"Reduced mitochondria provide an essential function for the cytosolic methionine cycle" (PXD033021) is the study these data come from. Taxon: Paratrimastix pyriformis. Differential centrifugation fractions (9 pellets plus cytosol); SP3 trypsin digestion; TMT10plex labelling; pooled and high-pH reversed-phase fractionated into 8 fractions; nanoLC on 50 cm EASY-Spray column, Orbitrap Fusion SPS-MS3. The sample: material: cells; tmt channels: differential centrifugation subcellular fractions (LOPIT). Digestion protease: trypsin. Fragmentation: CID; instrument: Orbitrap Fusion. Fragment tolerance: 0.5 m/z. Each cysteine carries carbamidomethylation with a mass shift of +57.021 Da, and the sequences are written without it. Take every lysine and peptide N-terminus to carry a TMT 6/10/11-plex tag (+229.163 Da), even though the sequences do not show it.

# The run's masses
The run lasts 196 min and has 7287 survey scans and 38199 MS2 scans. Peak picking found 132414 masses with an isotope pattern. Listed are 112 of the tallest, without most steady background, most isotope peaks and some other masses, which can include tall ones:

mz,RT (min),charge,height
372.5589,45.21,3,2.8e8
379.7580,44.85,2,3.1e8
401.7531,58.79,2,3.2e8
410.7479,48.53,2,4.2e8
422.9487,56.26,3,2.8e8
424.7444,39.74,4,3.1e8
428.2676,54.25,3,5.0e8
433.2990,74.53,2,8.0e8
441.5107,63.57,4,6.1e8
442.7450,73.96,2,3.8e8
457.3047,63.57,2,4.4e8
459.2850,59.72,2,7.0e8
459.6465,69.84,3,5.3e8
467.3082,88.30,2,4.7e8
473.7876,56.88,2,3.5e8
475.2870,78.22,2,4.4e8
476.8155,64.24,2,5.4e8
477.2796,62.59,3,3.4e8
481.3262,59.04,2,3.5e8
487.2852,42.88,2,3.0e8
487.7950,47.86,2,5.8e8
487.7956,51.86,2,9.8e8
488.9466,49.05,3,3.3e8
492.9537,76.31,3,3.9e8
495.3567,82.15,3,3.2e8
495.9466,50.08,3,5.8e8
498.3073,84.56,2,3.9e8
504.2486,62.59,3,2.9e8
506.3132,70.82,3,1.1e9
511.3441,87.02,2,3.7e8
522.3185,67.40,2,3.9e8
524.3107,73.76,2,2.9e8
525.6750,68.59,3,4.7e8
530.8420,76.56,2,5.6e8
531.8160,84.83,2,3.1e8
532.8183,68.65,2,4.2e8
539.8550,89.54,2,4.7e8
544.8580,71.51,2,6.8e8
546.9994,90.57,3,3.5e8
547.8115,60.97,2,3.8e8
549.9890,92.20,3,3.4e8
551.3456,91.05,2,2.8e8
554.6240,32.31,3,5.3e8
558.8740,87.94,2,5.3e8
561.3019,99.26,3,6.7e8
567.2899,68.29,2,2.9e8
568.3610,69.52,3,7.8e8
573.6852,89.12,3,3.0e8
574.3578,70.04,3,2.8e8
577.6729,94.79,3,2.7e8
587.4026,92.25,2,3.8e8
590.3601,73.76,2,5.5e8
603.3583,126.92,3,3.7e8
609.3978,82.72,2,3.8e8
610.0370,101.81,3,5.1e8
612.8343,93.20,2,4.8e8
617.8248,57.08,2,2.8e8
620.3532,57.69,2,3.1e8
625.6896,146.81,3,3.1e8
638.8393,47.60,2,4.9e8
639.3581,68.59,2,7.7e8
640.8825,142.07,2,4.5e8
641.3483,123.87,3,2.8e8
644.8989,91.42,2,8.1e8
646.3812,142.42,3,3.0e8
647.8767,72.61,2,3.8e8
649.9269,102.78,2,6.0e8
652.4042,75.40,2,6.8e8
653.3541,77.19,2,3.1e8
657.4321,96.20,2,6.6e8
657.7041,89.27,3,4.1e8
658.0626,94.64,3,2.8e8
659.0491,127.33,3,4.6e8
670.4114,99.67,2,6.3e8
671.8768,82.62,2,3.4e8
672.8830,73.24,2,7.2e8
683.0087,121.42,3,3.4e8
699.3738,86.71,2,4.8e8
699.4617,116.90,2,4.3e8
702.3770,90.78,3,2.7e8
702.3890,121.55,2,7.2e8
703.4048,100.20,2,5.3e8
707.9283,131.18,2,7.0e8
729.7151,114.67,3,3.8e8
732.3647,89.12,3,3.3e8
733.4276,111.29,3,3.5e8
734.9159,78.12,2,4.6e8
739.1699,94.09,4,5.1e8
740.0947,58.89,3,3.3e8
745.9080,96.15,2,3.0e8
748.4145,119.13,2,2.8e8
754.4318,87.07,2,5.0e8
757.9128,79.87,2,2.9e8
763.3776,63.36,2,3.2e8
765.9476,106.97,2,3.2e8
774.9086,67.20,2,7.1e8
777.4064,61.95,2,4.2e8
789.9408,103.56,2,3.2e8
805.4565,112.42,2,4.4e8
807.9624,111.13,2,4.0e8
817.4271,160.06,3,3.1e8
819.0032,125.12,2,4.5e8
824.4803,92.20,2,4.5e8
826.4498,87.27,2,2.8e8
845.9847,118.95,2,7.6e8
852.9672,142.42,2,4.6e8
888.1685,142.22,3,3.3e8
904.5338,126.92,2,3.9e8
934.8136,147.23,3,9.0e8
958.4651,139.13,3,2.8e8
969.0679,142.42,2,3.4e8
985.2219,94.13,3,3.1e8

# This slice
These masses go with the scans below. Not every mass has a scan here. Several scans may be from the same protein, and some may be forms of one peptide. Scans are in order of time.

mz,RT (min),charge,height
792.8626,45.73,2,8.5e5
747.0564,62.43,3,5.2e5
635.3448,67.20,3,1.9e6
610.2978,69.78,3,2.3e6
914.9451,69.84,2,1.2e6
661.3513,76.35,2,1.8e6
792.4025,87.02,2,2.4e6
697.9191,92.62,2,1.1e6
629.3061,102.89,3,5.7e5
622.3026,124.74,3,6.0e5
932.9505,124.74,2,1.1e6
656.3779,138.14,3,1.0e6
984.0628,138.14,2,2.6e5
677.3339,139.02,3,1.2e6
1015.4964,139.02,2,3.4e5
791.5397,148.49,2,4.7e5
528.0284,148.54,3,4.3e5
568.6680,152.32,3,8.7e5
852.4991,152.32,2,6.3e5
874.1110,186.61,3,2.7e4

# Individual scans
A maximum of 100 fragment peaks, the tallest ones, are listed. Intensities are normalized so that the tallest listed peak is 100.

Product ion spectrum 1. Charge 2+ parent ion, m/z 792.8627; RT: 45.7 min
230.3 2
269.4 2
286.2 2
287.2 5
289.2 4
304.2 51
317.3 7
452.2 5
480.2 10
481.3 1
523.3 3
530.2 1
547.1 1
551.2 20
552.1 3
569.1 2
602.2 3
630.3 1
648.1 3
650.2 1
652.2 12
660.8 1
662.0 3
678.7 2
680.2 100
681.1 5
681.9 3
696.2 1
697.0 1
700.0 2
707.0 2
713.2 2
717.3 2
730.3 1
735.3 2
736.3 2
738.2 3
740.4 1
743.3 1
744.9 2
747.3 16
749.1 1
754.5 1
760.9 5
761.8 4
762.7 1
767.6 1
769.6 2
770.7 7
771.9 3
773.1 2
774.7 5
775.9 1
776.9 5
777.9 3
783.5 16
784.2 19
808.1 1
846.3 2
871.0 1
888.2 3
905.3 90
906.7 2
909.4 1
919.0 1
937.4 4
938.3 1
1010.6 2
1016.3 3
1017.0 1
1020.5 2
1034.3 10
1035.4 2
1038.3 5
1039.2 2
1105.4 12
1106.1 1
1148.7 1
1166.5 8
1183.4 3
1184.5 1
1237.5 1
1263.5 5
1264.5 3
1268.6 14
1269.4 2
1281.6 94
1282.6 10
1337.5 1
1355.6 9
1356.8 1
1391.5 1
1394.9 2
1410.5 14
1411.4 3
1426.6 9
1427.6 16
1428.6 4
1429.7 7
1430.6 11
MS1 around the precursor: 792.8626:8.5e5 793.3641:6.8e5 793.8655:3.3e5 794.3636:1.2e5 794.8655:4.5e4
Interpreted peaks: 304.2: y2 +ER; 648.1: y5 +TQD; 905.3: y7 +PC; 1034.3: y8 +E; 1105.4: y9 +A; 1268.6: y10 +Y; 317.3: b1 +S; 480.2: b2 +Y; 551.2: b3 +A; 680.2: b4 +E; 937.4: b6 +PC; 1038.3: b7 +T; 1166.5: b8 +Q; 1281.6: b9 +D; 1410.5: b10 +E; 287.2: y2-NH3; 888.2: y7-NH3; 1016.3: y8-H2O; 1263.5: b9-H2O; 289.2: a1; 452.2: a2; 523.3: a3; 652.2: a4; 784.2: p-H2O^2; 481.3: b2 iso1; 552.1: b3 iso1; 681.1: b4 iso1; 938.3: b6 iso1; 1035.4: y8 iso1; 1039.2: b7 iso1; 1269.4: y10 iso1; 1282.6: b9 iso1; 1411.4: b10 iso1
Call: SYAEPCTQDER [0.99]
Source protein: Uncharacterized protein (PAPYR_1760, A0ABQ8USZ1)

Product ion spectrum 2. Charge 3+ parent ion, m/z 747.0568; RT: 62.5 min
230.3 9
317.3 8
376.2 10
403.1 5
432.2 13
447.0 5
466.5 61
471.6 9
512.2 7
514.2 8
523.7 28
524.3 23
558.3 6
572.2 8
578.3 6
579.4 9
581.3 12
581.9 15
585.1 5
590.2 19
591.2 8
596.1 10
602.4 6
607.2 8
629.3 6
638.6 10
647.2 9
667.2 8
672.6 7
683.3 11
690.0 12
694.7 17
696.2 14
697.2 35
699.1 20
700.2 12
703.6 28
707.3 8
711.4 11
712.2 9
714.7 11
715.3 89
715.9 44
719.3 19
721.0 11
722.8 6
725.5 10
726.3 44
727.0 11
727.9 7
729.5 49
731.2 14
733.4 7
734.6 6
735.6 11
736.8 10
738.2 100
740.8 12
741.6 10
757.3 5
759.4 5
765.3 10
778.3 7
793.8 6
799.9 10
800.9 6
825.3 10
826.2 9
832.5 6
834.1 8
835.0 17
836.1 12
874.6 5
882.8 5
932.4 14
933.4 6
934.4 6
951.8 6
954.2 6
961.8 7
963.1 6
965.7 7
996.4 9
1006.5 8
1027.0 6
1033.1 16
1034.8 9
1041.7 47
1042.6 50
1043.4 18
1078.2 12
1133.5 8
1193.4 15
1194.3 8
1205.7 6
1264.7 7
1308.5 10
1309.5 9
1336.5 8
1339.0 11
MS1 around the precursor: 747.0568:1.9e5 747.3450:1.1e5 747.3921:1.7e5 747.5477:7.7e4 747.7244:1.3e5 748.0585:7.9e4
Interpreted peaks: -
Call: none found

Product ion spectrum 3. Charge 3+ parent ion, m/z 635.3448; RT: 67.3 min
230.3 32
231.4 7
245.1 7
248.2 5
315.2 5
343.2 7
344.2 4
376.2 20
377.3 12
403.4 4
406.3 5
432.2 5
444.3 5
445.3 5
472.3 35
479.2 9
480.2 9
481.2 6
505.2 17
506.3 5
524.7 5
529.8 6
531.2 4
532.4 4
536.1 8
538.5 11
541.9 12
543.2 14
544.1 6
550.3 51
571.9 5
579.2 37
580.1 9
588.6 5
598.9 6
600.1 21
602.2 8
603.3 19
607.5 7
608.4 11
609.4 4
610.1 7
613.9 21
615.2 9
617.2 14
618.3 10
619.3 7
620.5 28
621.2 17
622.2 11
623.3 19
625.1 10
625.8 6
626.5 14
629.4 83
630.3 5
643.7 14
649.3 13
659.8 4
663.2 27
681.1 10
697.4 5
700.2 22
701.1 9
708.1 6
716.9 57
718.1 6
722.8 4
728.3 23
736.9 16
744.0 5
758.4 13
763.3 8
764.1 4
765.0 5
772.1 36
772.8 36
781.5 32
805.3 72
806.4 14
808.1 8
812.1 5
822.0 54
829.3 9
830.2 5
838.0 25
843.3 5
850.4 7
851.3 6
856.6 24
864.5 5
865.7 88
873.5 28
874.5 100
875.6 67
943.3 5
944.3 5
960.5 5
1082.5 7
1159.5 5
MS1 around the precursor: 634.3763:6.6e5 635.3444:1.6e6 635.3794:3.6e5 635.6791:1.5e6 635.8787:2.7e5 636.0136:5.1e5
Interpreted peaks: 432.2: y4; 579.2: y5 +F; 805.3: y7 +PE; 538.5: y9^2 +NR; 716.9: y13^2; 781.5: y14^2 +E; 343.2: b1 +L; 543.2: b3 +EA; 600.1: b4 +G; 728.3: b5 +Q; 829.3: b6 +T; 550.3: b8^2 +NR; 598.9: b9^2 +P; 663.2: b10^2 +E; 736.9: b11^2 +F; 772.1: b12^2 +A; 822.0: b13^2 +V; 865.7: b14^2 +S; 643.7: y11-H2O^2; 315.2: a1; 444.3: a2; 629.4: p-H2O^3; 544.1: b3 iso1; 580.1: y5 iso1; 806.4: y7 iso1; 830.2: b6 iso1
Call: LEAGQTNRPEFAVSR [0.99]
Source protein: Uncharacterized protein (PAPYR_8162, A0ABQ8UBC9)

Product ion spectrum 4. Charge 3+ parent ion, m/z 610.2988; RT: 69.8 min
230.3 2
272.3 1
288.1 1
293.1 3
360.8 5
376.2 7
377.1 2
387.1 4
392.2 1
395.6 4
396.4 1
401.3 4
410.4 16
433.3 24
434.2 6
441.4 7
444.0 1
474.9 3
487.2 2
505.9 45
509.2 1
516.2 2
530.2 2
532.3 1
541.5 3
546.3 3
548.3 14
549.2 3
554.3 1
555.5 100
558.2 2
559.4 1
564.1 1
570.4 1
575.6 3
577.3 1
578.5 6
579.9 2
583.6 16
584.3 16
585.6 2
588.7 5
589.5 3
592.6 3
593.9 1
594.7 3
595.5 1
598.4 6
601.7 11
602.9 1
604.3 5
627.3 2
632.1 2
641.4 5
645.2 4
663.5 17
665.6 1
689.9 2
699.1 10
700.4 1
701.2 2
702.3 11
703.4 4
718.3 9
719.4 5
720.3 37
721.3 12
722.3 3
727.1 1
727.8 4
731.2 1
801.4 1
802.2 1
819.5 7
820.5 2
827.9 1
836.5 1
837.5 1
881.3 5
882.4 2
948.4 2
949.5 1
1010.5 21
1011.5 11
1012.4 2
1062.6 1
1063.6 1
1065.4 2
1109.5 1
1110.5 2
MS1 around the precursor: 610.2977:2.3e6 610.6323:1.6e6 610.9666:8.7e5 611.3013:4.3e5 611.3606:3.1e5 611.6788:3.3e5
Interpreted peaks: 376.2: y1 +K; 433.3: y2 +G; 548.3: y3 +D; 720.3: y5 +GD; 360.8: y5^2; 819.5: y6 +V; 410.4: y6^2; 474.9: y7^2 +E; 558.2: b4; 718.3: b5 +C; 881.3: b6 +Y; 441.4: b6^2; 1010.5: b7 +E; 505.9: b7^2; 555.5: b8^2 +V; 583.6: b9^2 +G; 641.4: b10^2 +D; 699.1: b11^2 +D; 702.3: y5-H2O; 627.3: y9-H2O^2; 546.3: b8-H2O^2; 689.9: b11-H2O^2; 663.5: y4 or y10-NH3^2; 377.1: y1 iso1; 434.2: y2 iso1; 549.2: y3 iso1; 559.4: b4 iso1; 719.4: b5 iso1; 721.3: y5 iso1; 820.5: y6 iso1; 882.4: b6 iso1; 1011.5: b7 iso1
Call: AADACYEVGDDGK [0.99]
Source protein: Myb family protein (PAPYR_8036, A0ABQ8UIJ7)

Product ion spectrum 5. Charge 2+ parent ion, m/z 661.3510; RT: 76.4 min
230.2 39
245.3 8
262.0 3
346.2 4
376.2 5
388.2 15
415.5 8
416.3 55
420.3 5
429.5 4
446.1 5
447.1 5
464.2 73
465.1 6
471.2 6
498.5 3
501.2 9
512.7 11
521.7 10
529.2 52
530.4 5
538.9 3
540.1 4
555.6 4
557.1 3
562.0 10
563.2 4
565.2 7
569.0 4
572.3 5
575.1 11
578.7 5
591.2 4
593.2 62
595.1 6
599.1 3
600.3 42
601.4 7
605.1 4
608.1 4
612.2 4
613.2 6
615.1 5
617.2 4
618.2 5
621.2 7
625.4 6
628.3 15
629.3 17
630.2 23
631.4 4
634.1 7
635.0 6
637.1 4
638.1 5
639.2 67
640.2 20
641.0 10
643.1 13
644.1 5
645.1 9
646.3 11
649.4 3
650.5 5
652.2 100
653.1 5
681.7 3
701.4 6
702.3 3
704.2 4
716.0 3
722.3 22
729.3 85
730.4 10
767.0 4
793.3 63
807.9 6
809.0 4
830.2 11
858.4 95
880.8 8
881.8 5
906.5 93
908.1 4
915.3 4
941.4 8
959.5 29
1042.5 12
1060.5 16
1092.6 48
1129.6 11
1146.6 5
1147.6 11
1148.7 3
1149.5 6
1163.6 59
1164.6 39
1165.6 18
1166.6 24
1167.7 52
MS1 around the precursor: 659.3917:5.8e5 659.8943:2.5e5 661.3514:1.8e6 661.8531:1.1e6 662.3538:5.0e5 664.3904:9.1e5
Interpreted peaks: 262.0: y2 +SR; 464.2: y4 +TT; 593.2: y5 +E; 722.3: y6 +E; 793.3: y7 +A; 906.5: y8 +L; 416.3: b1 +W; 529.2: b2 +L; 600.3: b3 +A; 729.3: b4 +E; 858.4: b5 +E; 959.5: b6 +T; 1060.5: b7 +T; 1147.6: b8 +S; 446.1: y4-H2O; 704.2: y6-H2O; 941.4: b6-H2O; 1042.5: b7-H2O; 388.2: a1; 501.2: a2; 572.3: a3; 701.4: a4; 652.2: p-H2O^2; 465.1: y4 iso1; 530.4: b2 iso1; 601.4: b3 iso1; 730.4: b4 iso1; 1148.7: b8 iso1
Call: WLAEETTSR [0.99]
Source protein: LicD/FKTN/FKRP nucleotidyltransferase domain-containing protein (PAPYR_8571, A0ABQ8UG19)

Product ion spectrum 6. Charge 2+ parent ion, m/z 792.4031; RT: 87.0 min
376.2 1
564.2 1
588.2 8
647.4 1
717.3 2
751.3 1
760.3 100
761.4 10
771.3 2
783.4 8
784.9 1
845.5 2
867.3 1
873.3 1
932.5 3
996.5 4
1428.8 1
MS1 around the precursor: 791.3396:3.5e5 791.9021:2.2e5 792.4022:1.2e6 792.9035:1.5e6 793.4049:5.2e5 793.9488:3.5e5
Interpreted peaks: 376.2: y1 +K; 564.2: y3 +GM; 996.5: y7; 588.2: b3 +GWD; 717.3: b4 +E; 873.3: b6 +GV; 783.4: p-H2O^2
Call: GWDEGVM(ox)GMK [0.85] or GWDEGVMGM(ox)K [0.05]
Source protein: peptidylprolyl isomerase (PAPYR_5019, A0ABQ8UNS6)

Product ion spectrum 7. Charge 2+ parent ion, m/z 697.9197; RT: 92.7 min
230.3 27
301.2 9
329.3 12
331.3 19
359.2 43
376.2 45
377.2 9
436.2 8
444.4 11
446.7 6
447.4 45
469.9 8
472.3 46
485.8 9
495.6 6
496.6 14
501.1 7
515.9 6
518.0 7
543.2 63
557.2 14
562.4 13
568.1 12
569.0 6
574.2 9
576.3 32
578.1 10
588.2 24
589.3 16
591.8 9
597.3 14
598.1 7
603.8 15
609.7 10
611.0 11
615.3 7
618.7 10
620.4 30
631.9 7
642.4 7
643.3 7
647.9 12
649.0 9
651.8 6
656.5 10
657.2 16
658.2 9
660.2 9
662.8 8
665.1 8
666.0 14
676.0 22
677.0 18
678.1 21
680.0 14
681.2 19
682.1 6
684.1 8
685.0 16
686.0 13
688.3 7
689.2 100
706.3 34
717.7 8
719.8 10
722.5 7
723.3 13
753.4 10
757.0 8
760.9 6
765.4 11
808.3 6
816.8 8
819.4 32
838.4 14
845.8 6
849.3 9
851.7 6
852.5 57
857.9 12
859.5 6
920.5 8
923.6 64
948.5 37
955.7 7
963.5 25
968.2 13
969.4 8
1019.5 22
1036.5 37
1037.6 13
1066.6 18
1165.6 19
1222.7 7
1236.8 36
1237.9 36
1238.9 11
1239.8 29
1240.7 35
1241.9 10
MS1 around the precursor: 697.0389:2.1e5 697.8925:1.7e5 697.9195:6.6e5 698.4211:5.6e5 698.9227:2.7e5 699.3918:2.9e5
Interpreted peaks: 376.2: y1 +K; 447.4: y2 +A; 576.3: y3 +E; 852.5: y5 +YL; 923.6: y6 +A; 1036.5: y7 +I; 359.2: b1 +E; 472.3: b2 +I; 543.2: b3 +A; 706.3: b4 +Y; 819.4: b5 +L; 948.5: b6 +E; 1019.5: b7 +A; 688.3: b4-H2O; 920.5: a6; 689.2: p-H2O^2; 377.2: y1 iso1; 1037.6: y7 iso1
Call: EIAYLEAK [0.99]
Source protein: LicD/FKTN/FKRP nucleotidyltransferase domain-containing protein (PAPYR_8571, A0ABQ8UG19)

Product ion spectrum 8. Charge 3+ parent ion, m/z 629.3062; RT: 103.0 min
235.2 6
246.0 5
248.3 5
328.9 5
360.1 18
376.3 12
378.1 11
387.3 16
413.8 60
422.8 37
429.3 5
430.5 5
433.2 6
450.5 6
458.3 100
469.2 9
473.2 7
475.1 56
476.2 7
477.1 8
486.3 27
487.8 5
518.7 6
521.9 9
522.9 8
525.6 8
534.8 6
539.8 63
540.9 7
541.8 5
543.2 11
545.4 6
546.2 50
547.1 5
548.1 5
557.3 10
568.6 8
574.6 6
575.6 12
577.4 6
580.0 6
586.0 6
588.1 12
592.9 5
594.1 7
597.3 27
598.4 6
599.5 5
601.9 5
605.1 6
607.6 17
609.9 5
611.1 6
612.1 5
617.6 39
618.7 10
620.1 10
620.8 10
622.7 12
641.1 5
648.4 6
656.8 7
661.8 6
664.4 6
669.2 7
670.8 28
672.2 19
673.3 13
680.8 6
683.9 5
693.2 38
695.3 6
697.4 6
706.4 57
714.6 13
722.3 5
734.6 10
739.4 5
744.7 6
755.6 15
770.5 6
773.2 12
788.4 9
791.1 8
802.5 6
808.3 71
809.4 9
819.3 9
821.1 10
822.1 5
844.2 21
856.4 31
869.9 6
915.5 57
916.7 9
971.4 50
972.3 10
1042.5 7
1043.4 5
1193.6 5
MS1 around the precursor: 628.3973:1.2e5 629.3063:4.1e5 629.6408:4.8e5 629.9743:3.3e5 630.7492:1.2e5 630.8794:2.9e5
Interpreted peaks: 246.0: y2 +AR; 360.1: y3 +N; 475.1: y4 +D; 546.2: y5 +A; 693.2: y6 +F; 808.3: y7 +D; 971.4: y8 +Y; 1042.5: y9 +A; 521.9: y9^2; 557.3: y10^2 +A; 607.6: y11^2 +T; 429.3: b2 +QA; 672.2: b4 +GW; 387.3: b5^2 +T; 844.2: b6 +A; 422.8: b6^2; 915.5: b7 +A; 539.8: b8^2 +Y; 1193.6: b9 +D; 597.3: b9^2; 670.8: b10^2 +F; 706.4: b11^2 +A; 821.1: b13^2 +DN; 856.4: b14^2 +A; 469.2: b3-NH3; 458.3: b7^2 or a3; 486.3: b3 or y8^2; 476.2: y4 iso1; 547.1: y5 iso1; 809.4: y7 iso1; 972.3: y8 iso1; 1043.4: y9 iso1
Call: QAGWTAAYDFADNAR [0.99]
Source protein: Uncharacterized protein (PAPYR_1760, A0ABQ8USZ1)

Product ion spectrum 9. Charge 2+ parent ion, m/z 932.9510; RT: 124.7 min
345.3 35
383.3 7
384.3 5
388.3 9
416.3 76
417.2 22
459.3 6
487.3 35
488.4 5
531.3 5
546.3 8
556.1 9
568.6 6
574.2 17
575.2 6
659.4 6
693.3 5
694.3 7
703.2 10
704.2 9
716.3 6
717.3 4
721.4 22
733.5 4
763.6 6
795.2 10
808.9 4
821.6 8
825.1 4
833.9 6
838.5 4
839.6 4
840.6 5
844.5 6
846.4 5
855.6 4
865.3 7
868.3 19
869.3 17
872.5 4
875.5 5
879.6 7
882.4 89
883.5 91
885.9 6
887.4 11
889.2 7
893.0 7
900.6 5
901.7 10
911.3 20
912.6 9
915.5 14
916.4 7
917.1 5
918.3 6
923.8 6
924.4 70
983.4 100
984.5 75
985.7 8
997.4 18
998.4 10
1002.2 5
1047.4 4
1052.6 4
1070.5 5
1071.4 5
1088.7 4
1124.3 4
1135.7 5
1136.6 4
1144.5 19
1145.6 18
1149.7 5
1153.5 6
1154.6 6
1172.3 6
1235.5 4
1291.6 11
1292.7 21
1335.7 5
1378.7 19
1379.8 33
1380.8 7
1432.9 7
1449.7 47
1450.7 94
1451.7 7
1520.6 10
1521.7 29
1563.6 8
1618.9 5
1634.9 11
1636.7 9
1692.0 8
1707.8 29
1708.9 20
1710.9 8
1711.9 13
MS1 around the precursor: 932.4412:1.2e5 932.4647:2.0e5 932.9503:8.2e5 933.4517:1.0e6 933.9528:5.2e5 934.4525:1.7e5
Interpreted peaks: 531.3: y5; 694.3: y6 +Y; 882.4: y8 +ST; 997.4: y9 +D; 1144.5: y10 +F; 1291.6: y11 +F; 1378.7: y12 +S; 1449.7: y13 +A; 1520.6: y14 +A; 345.3: b1 +D; 487.3: b3 +AA; 721.4: b5 +SF; 983.4: b7 +FD; 1070.5: b8 +S; 1052.6: b8-H2O; 388.3: a2; 459.3: a3; 546.3: a4; 693.3: a5; 416.3: y4 or b2; 924.4: p-H2O^2; 488.4: b3 iso1; 984.5: b7 iso1; 998.4: y9 iso1
Call: DAASFFDSTYDLAGR [0.99]
Source protein: Uncharacterized protein (PAPYR_1760, A0ABQ8USZ1)

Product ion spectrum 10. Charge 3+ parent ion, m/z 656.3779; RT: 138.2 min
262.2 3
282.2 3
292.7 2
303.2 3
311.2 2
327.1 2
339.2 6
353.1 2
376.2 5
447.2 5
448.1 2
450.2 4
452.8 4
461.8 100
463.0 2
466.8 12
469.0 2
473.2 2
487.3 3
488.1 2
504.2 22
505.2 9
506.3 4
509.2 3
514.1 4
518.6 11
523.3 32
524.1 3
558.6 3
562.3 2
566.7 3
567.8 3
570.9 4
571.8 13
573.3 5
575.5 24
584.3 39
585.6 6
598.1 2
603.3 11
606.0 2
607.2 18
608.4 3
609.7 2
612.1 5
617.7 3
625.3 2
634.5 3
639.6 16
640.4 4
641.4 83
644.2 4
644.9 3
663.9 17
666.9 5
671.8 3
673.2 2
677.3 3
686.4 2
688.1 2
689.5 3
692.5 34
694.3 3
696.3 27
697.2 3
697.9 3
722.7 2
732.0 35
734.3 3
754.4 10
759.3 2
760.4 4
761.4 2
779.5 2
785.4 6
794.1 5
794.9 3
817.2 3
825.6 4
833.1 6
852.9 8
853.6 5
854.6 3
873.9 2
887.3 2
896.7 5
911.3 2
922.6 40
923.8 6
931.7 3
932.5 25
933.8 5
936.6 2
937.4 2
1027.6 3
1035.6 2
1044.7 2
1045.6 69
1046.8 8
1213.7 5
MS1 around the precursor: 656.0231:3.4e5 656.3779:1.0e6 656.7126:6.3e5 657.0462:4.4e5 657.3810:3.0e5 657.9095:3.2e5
Interpreted peaks: 487.3: y4; 584.3: y5 +P; 641.4: y6 +G; 754.4: y7 +I; 825.6: y8 +A; 922.6: y9 +P; 461.8: y9^2; 518.6: y10^2 +L; 697.9: y13^2 +PDF; 573.3: b3 +TLE; 785.4: b5 +PD; 932.5: b6 +F; 466.8: b6^2; 1045.6: b7 +L; 523.3: b7^2; 571.8: b8^2 +P; 1213.7: b9 +A; 607.2: b9^2; 663.9: b10^2 +I; 692.5: b11^2 +G; 1027.6: b7-H2O; 732.0: b12-H2O^2; 923.8: y9 iso1; 1046.8: b7 iso1
Call: TLEPDFLPAIGPAIQR [0.99]
Source protein: Uncharacterized protein (PAPYR_8162, A0ABQ8UBC9)

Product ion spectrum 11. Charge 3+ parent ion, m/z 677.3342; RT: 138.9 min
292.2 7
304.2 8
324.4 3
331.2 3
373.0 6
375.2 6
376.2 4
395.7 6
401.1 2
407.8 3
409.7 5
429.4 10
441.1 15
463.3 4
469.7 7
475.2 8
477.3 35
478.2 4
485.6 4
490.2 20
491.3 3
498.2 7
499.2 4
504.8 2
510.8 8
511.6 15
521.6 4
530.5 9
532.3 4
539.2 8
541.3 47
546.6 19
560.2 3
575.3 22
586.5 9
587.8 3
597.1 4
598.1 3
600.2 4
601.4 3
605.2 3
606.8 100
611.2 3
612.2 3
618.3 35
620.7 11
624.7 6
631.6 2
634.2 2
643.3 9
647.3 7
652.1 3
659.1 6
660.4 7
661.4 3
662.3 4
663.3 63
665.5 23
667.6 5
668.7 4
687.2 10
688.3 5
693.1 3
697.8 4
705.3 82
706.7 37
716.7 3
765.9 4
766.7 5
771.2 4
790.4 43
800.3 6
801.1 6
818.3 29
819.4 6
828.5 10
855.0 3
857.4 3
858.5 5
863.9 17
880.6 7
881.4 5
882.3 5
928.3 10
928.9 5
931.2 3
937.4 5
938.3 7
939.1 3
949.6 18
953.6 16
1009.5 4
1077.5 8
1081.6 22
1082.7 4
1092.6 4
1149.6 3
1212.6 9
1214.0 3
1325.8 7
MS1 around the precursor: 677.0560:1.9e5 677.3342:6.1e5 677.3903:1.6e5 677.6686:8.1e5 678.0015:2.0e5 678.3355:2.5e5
Interpreted peaks: 304.2: y2 +ER; 375.2: y3 +A; 490.2: y4 +D; 618.3: y5 +Q; 705.3: y6 +S; 818.3: y7 +L; 409.7: y7^2; 949.6: y8 +M; 475.2: y8^2; 1077.5: y9 +Q; 539.2: y9^2; 620.7: y10^2 +Y; 643.3: b4; 790.4: b5 +F; 953.6: b6 +Y; 477.3: b6^2; 1081.6: b7 +Q; 541.3: b7^2; 1212.6: b8 +M; 606.8: b8^2; 1325.8: b9 +L; 663.3: b9^2; 706.7: b10^2 +S; 828.5: b12^2 +QD; 863.9: b13^2 +A; 928.3: b14^2 +E; 600.2: y5-H2O; 687.2: y6-H2O; 530.5: y9-H2O^2; 491.3: y4 iso1; 1082.7: b7 iso1
Call: ALNDFYQMLSQDAER [0.99]
Source protein: peptidylprolyl isomerase (PAPYR_5019, A0ABQ8UNS6)

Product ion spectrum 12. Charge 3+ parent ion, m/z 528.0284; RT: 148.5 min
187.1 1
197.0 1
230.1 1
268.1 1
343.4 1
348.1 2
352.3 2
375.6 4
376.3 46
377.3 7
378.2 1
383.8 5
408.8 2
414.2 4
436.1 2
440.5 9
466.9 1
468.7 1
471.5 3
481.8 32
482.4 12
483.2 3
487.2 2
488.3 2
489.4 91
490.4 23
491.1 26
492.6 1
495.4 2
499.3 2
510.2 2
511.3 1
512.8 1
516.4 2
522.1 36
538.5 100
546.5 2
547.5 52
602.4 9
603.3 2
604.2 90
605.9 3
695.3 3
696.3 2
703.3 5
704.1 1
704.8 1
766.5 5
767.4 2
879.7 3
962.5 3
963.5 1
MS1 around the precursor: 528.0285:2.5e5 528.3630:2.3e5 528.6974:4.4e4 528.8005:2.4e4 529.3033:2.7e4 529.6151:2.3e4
Interpreted peaks: 376.3: y1 +K; 489.4: y2 +L; 602.4: y3 +I; 414.2: b2 +LA; 766.5: b6; 383.8: b6^2; 879.7: b7 +L; 440.5: b7^2; 491.1: b8^2 +T; 547.5: b9^2 +I; 604.2: b10^2 +L; 962.5: b8-H2O; 481.8: b8-H2O^2; 538.5: b9-H2O^2; 522.1: p-H2O^3; 377.3: y1 iso1; 490.4: y2 iso1; 603.3: y3 iso1; 767.4: b6 iso1; 963.5: b8-H2O iso1
Call: LALPAALTILK [0.99]
Source protein: Uncharacterized protein (PAPYR_8162, A0ABQ8UBC9)

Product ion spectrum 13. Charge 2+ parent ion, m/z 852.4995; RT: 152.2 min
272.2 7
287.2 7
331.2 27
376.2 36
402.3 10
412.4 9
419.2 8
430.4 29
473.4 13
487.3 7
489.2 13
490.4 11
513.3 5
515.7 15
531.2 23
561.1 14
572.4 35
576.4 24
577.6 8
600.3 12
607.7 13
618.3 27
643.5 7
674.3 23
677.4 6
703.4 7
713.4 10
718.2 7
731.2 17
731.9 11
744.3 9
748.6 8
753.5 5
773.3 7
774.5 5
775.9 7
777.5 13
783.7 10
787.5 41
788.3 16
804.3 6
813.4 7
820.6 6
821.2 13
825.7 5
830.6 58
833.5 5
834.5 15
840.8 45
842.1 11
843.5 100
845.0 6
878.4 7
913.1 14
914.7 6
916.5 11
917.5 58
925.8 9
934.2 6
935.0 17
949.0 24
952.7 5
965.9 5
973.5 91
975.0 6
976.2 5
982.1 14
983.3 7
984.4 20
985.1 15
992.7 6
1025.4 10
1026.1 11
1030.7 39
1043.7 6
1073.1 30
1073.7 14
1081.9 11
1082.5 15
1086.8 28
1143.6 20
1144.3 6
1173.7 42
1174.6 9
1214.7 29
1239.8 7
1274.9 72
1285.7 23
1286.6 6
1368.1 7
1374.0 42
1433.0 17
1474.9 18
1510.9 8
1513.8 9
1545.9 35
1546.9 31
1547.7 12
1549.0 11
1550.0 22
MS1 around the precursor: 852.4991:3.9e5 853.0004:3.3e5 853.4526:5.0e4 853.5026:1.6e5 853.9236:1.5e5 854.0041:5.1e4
Interpreted peaks: 272.2: y2 +PR; 419.2: y3 +F; 561.1: y5 +AA; 674.3: y6 +L; 787.5: y7 +L; 916.5: y8 +E; 973.5: y9 +G; 487.3: y9^2; 1086.8: y10 +L; 1173.7: y11 +S; 1274.9: y12 +T; 1374.0: y13 +V; 331.2: b1 +T; 430.4: b2 +V; 531.2: b3 +T; 618.3: b4 +S; 917.5: b7 +LGE; 1030.7: b8 +L; 1143.6: b9 +L; 1214.7: b10 +A; 1285.7: b11 +A; 1433.0: b12 +F; 473.4: y4-NH3; 412.4: b2-H2O; 513.3: b3-H2O; 600.3: b4-H2O; 713.4: b5-H2O; 402.3: a2; 703.4: a5; 843.5: p-H2O^2; 1174.6: y11 iso1; 1286.6: b11 iso1
Call: TVTSLGELLAAFPR [0.99]
Source protein: Uncharacterized protein (PAPYR_1760, A0ABQ8USZ1)

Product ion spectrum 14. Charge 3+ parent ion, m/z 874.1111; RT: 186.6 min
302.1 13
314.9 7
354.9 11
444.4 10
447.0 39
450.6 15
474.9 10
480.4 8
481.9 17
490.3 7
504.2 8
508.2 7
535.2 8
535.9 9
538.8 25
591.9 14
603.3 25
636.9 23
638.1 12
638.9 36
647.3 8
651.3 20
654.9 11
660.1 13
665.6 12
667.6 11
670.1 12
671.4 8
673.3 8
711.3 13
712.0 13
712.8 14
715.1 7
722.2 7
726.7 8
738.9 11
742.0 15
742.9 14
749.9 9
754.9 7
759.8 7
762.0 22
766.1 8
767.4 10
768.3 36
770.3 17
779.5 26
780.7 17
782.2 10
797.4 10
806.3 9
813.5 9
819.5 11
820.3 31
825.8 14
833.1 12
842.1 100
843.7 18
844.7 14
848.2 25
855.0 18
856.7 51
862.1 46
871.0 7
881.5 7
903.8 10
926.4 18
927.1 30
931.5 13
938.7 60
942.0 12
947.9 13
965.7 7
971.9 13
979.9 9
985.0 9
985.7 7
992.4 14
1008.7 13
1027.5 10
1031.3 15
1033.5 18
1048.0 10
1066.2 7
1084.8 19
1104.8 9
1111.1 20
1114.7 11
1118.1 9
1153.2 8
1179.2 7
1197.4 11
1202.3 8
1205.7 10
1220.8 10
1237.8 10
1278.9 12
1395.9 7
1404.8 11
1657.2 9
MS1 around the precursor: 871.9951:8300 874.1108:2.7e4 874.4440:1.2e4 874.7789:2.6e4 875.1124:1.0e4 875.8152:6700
Interpreted peaks: 508.2: y4; 768.3: y6 +ME; 881.5: y7 +L; 938.7: y8 +G; 535.2: y9^2 +M; 1197.4: y10 +Q; 985.7: y18^2; 651.3: b4; 447.0: b7^2 +LAG; 1205.7: b10 +ALE; 638.9: b11^2 +A; 712.8: b12^2 +F; 842.1: b14^2 +QM; 927.1: b16^2 +GL; 992.4: b17^2 +M; 1114.7: b19^2 +ED; 490.3: y4-H2O; 820.3: y14-H2O^2; 767.4: b13-H2O^2; 833.1: b14-H2O^2; 1048.0: b18-H2O^2
Call: NPPILAGALEAFQMGLMEDMSR [0.90]
Source protein: Uncharacterized protein (PAPYR_8162, A0ABQ8UBC9)

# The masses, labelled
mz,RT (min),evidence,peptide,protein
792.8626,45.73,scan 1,SYAEPCTQDER,Uncharacterized protein (A0ABQ8USZ1)
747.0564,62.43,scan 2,unlabelled,-
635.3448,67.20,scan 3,LEAGQTNRPEFAVSR,Uncharacterized protein (A0ABQ8UBC9)
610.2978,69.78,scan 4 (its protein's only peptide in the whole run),AADACYEVGDDGK,Myb family protein (A0ABQ8UIJ7) (rests on one peptide)
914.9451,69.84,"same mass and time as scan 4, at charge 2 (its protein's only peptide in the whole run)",AADACYEVGDDGK,Myb family protein (A0ABQ8UIJ7) (rests on one peptide)
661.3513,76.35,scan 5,WLAEETTSR,LicD/FKTN/FKRP nucleotidyltransferase domain-containing protein (A0ABQ8UG19)
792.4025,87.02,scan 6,GWDEGVM(ox)GMK (site uncertain),peptidylprolyl isomerase (A0ABQ8UNS6)
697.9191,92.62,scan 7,EIAYLEAK,LicD/FKTN/FKRP nucleotidyltransferase domain-containing protein (A0ABQ8UG19)
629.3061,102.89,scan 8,QAGWTAAYDFADNAR,Uncharacterized protein (A0ABQ8USZ1)
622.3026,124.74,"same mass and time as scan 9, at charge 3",DAASFFDSTYDLAGR,Uncharacterized protein (A0ABQ8USZ1)
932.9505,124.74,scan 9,DAASFFDSTYDLAGR,Uncharacterized protein (A0ABQ8USZ1)
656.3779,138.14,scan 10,TLEPDFLPAIGPAIQR,Uncharacterized protein (A0ABQ8UBC9)
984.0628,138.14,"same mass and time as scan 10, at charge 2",TLEPDFLPAIGPAIQR,Uncharacterized protein (A0ABQ8UBC9)
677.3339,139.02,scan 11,ALNDFYQMLSQDAER,peptidylprolyl isomerase (A0ABQ8UNS6)
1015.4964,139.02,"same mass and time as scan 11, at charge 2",ALNDFYQMLSQDAER,peptidylprolyl isomerase (A0ABQ8UNS6)
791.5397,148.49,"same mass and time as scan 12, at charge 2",LALPAALTILK,Uncharacterized protein (A0ABQ8UBC9)
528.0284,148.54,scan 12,LALPAALTILK,Uncharacterized protein (A0ABQ8UBC9)
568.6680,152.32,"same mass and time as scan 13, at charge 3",TVTSLGELLAAFPR,Uncharacterized protein (A0ABQ8USZ1)
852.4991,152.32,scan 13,TVTSLGELLAAFPR,Uncharacterized protein (A0ABQ8USZ1)
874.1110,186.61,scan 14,NPPILAGALEAFQMGLMEDMSR,Uncharacterized protein (A0ABQ8UBC9)

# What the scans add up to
- Scans 1, 8, 9 and 13: 4 peptides of Uncharacterized protein (PAPYR_1760, A0ABQ8USZ1). These scans cover residues 364-377, 468-478, 631-645 and 1665-1679 of its 2083 residues.
- Scans 3, 10, 12 and 14: 4 peptides of Uncharacterized protein (PAPYR_8162, A0ABQ8UBC9). These scans cover residues 293-308, 395-405, 769-790 and 909-923 of its 3112 residues.
- Scans 5 and 7: 2 peptides of LicD/FKTN/FKRP nucleotidyltransferase domain-containing protein (PAPYR_8571, A0ABQ8UG19). These scans cover residues 65-72 and 424-432 of its 798 residues.
- Scans 6 and 11: 2 peptides of peptidylprolyl isomerase (PAPYR_5019, A0ABQ8UNS6). These scans cover residues 282-296 and 507-516 of its 557 residues.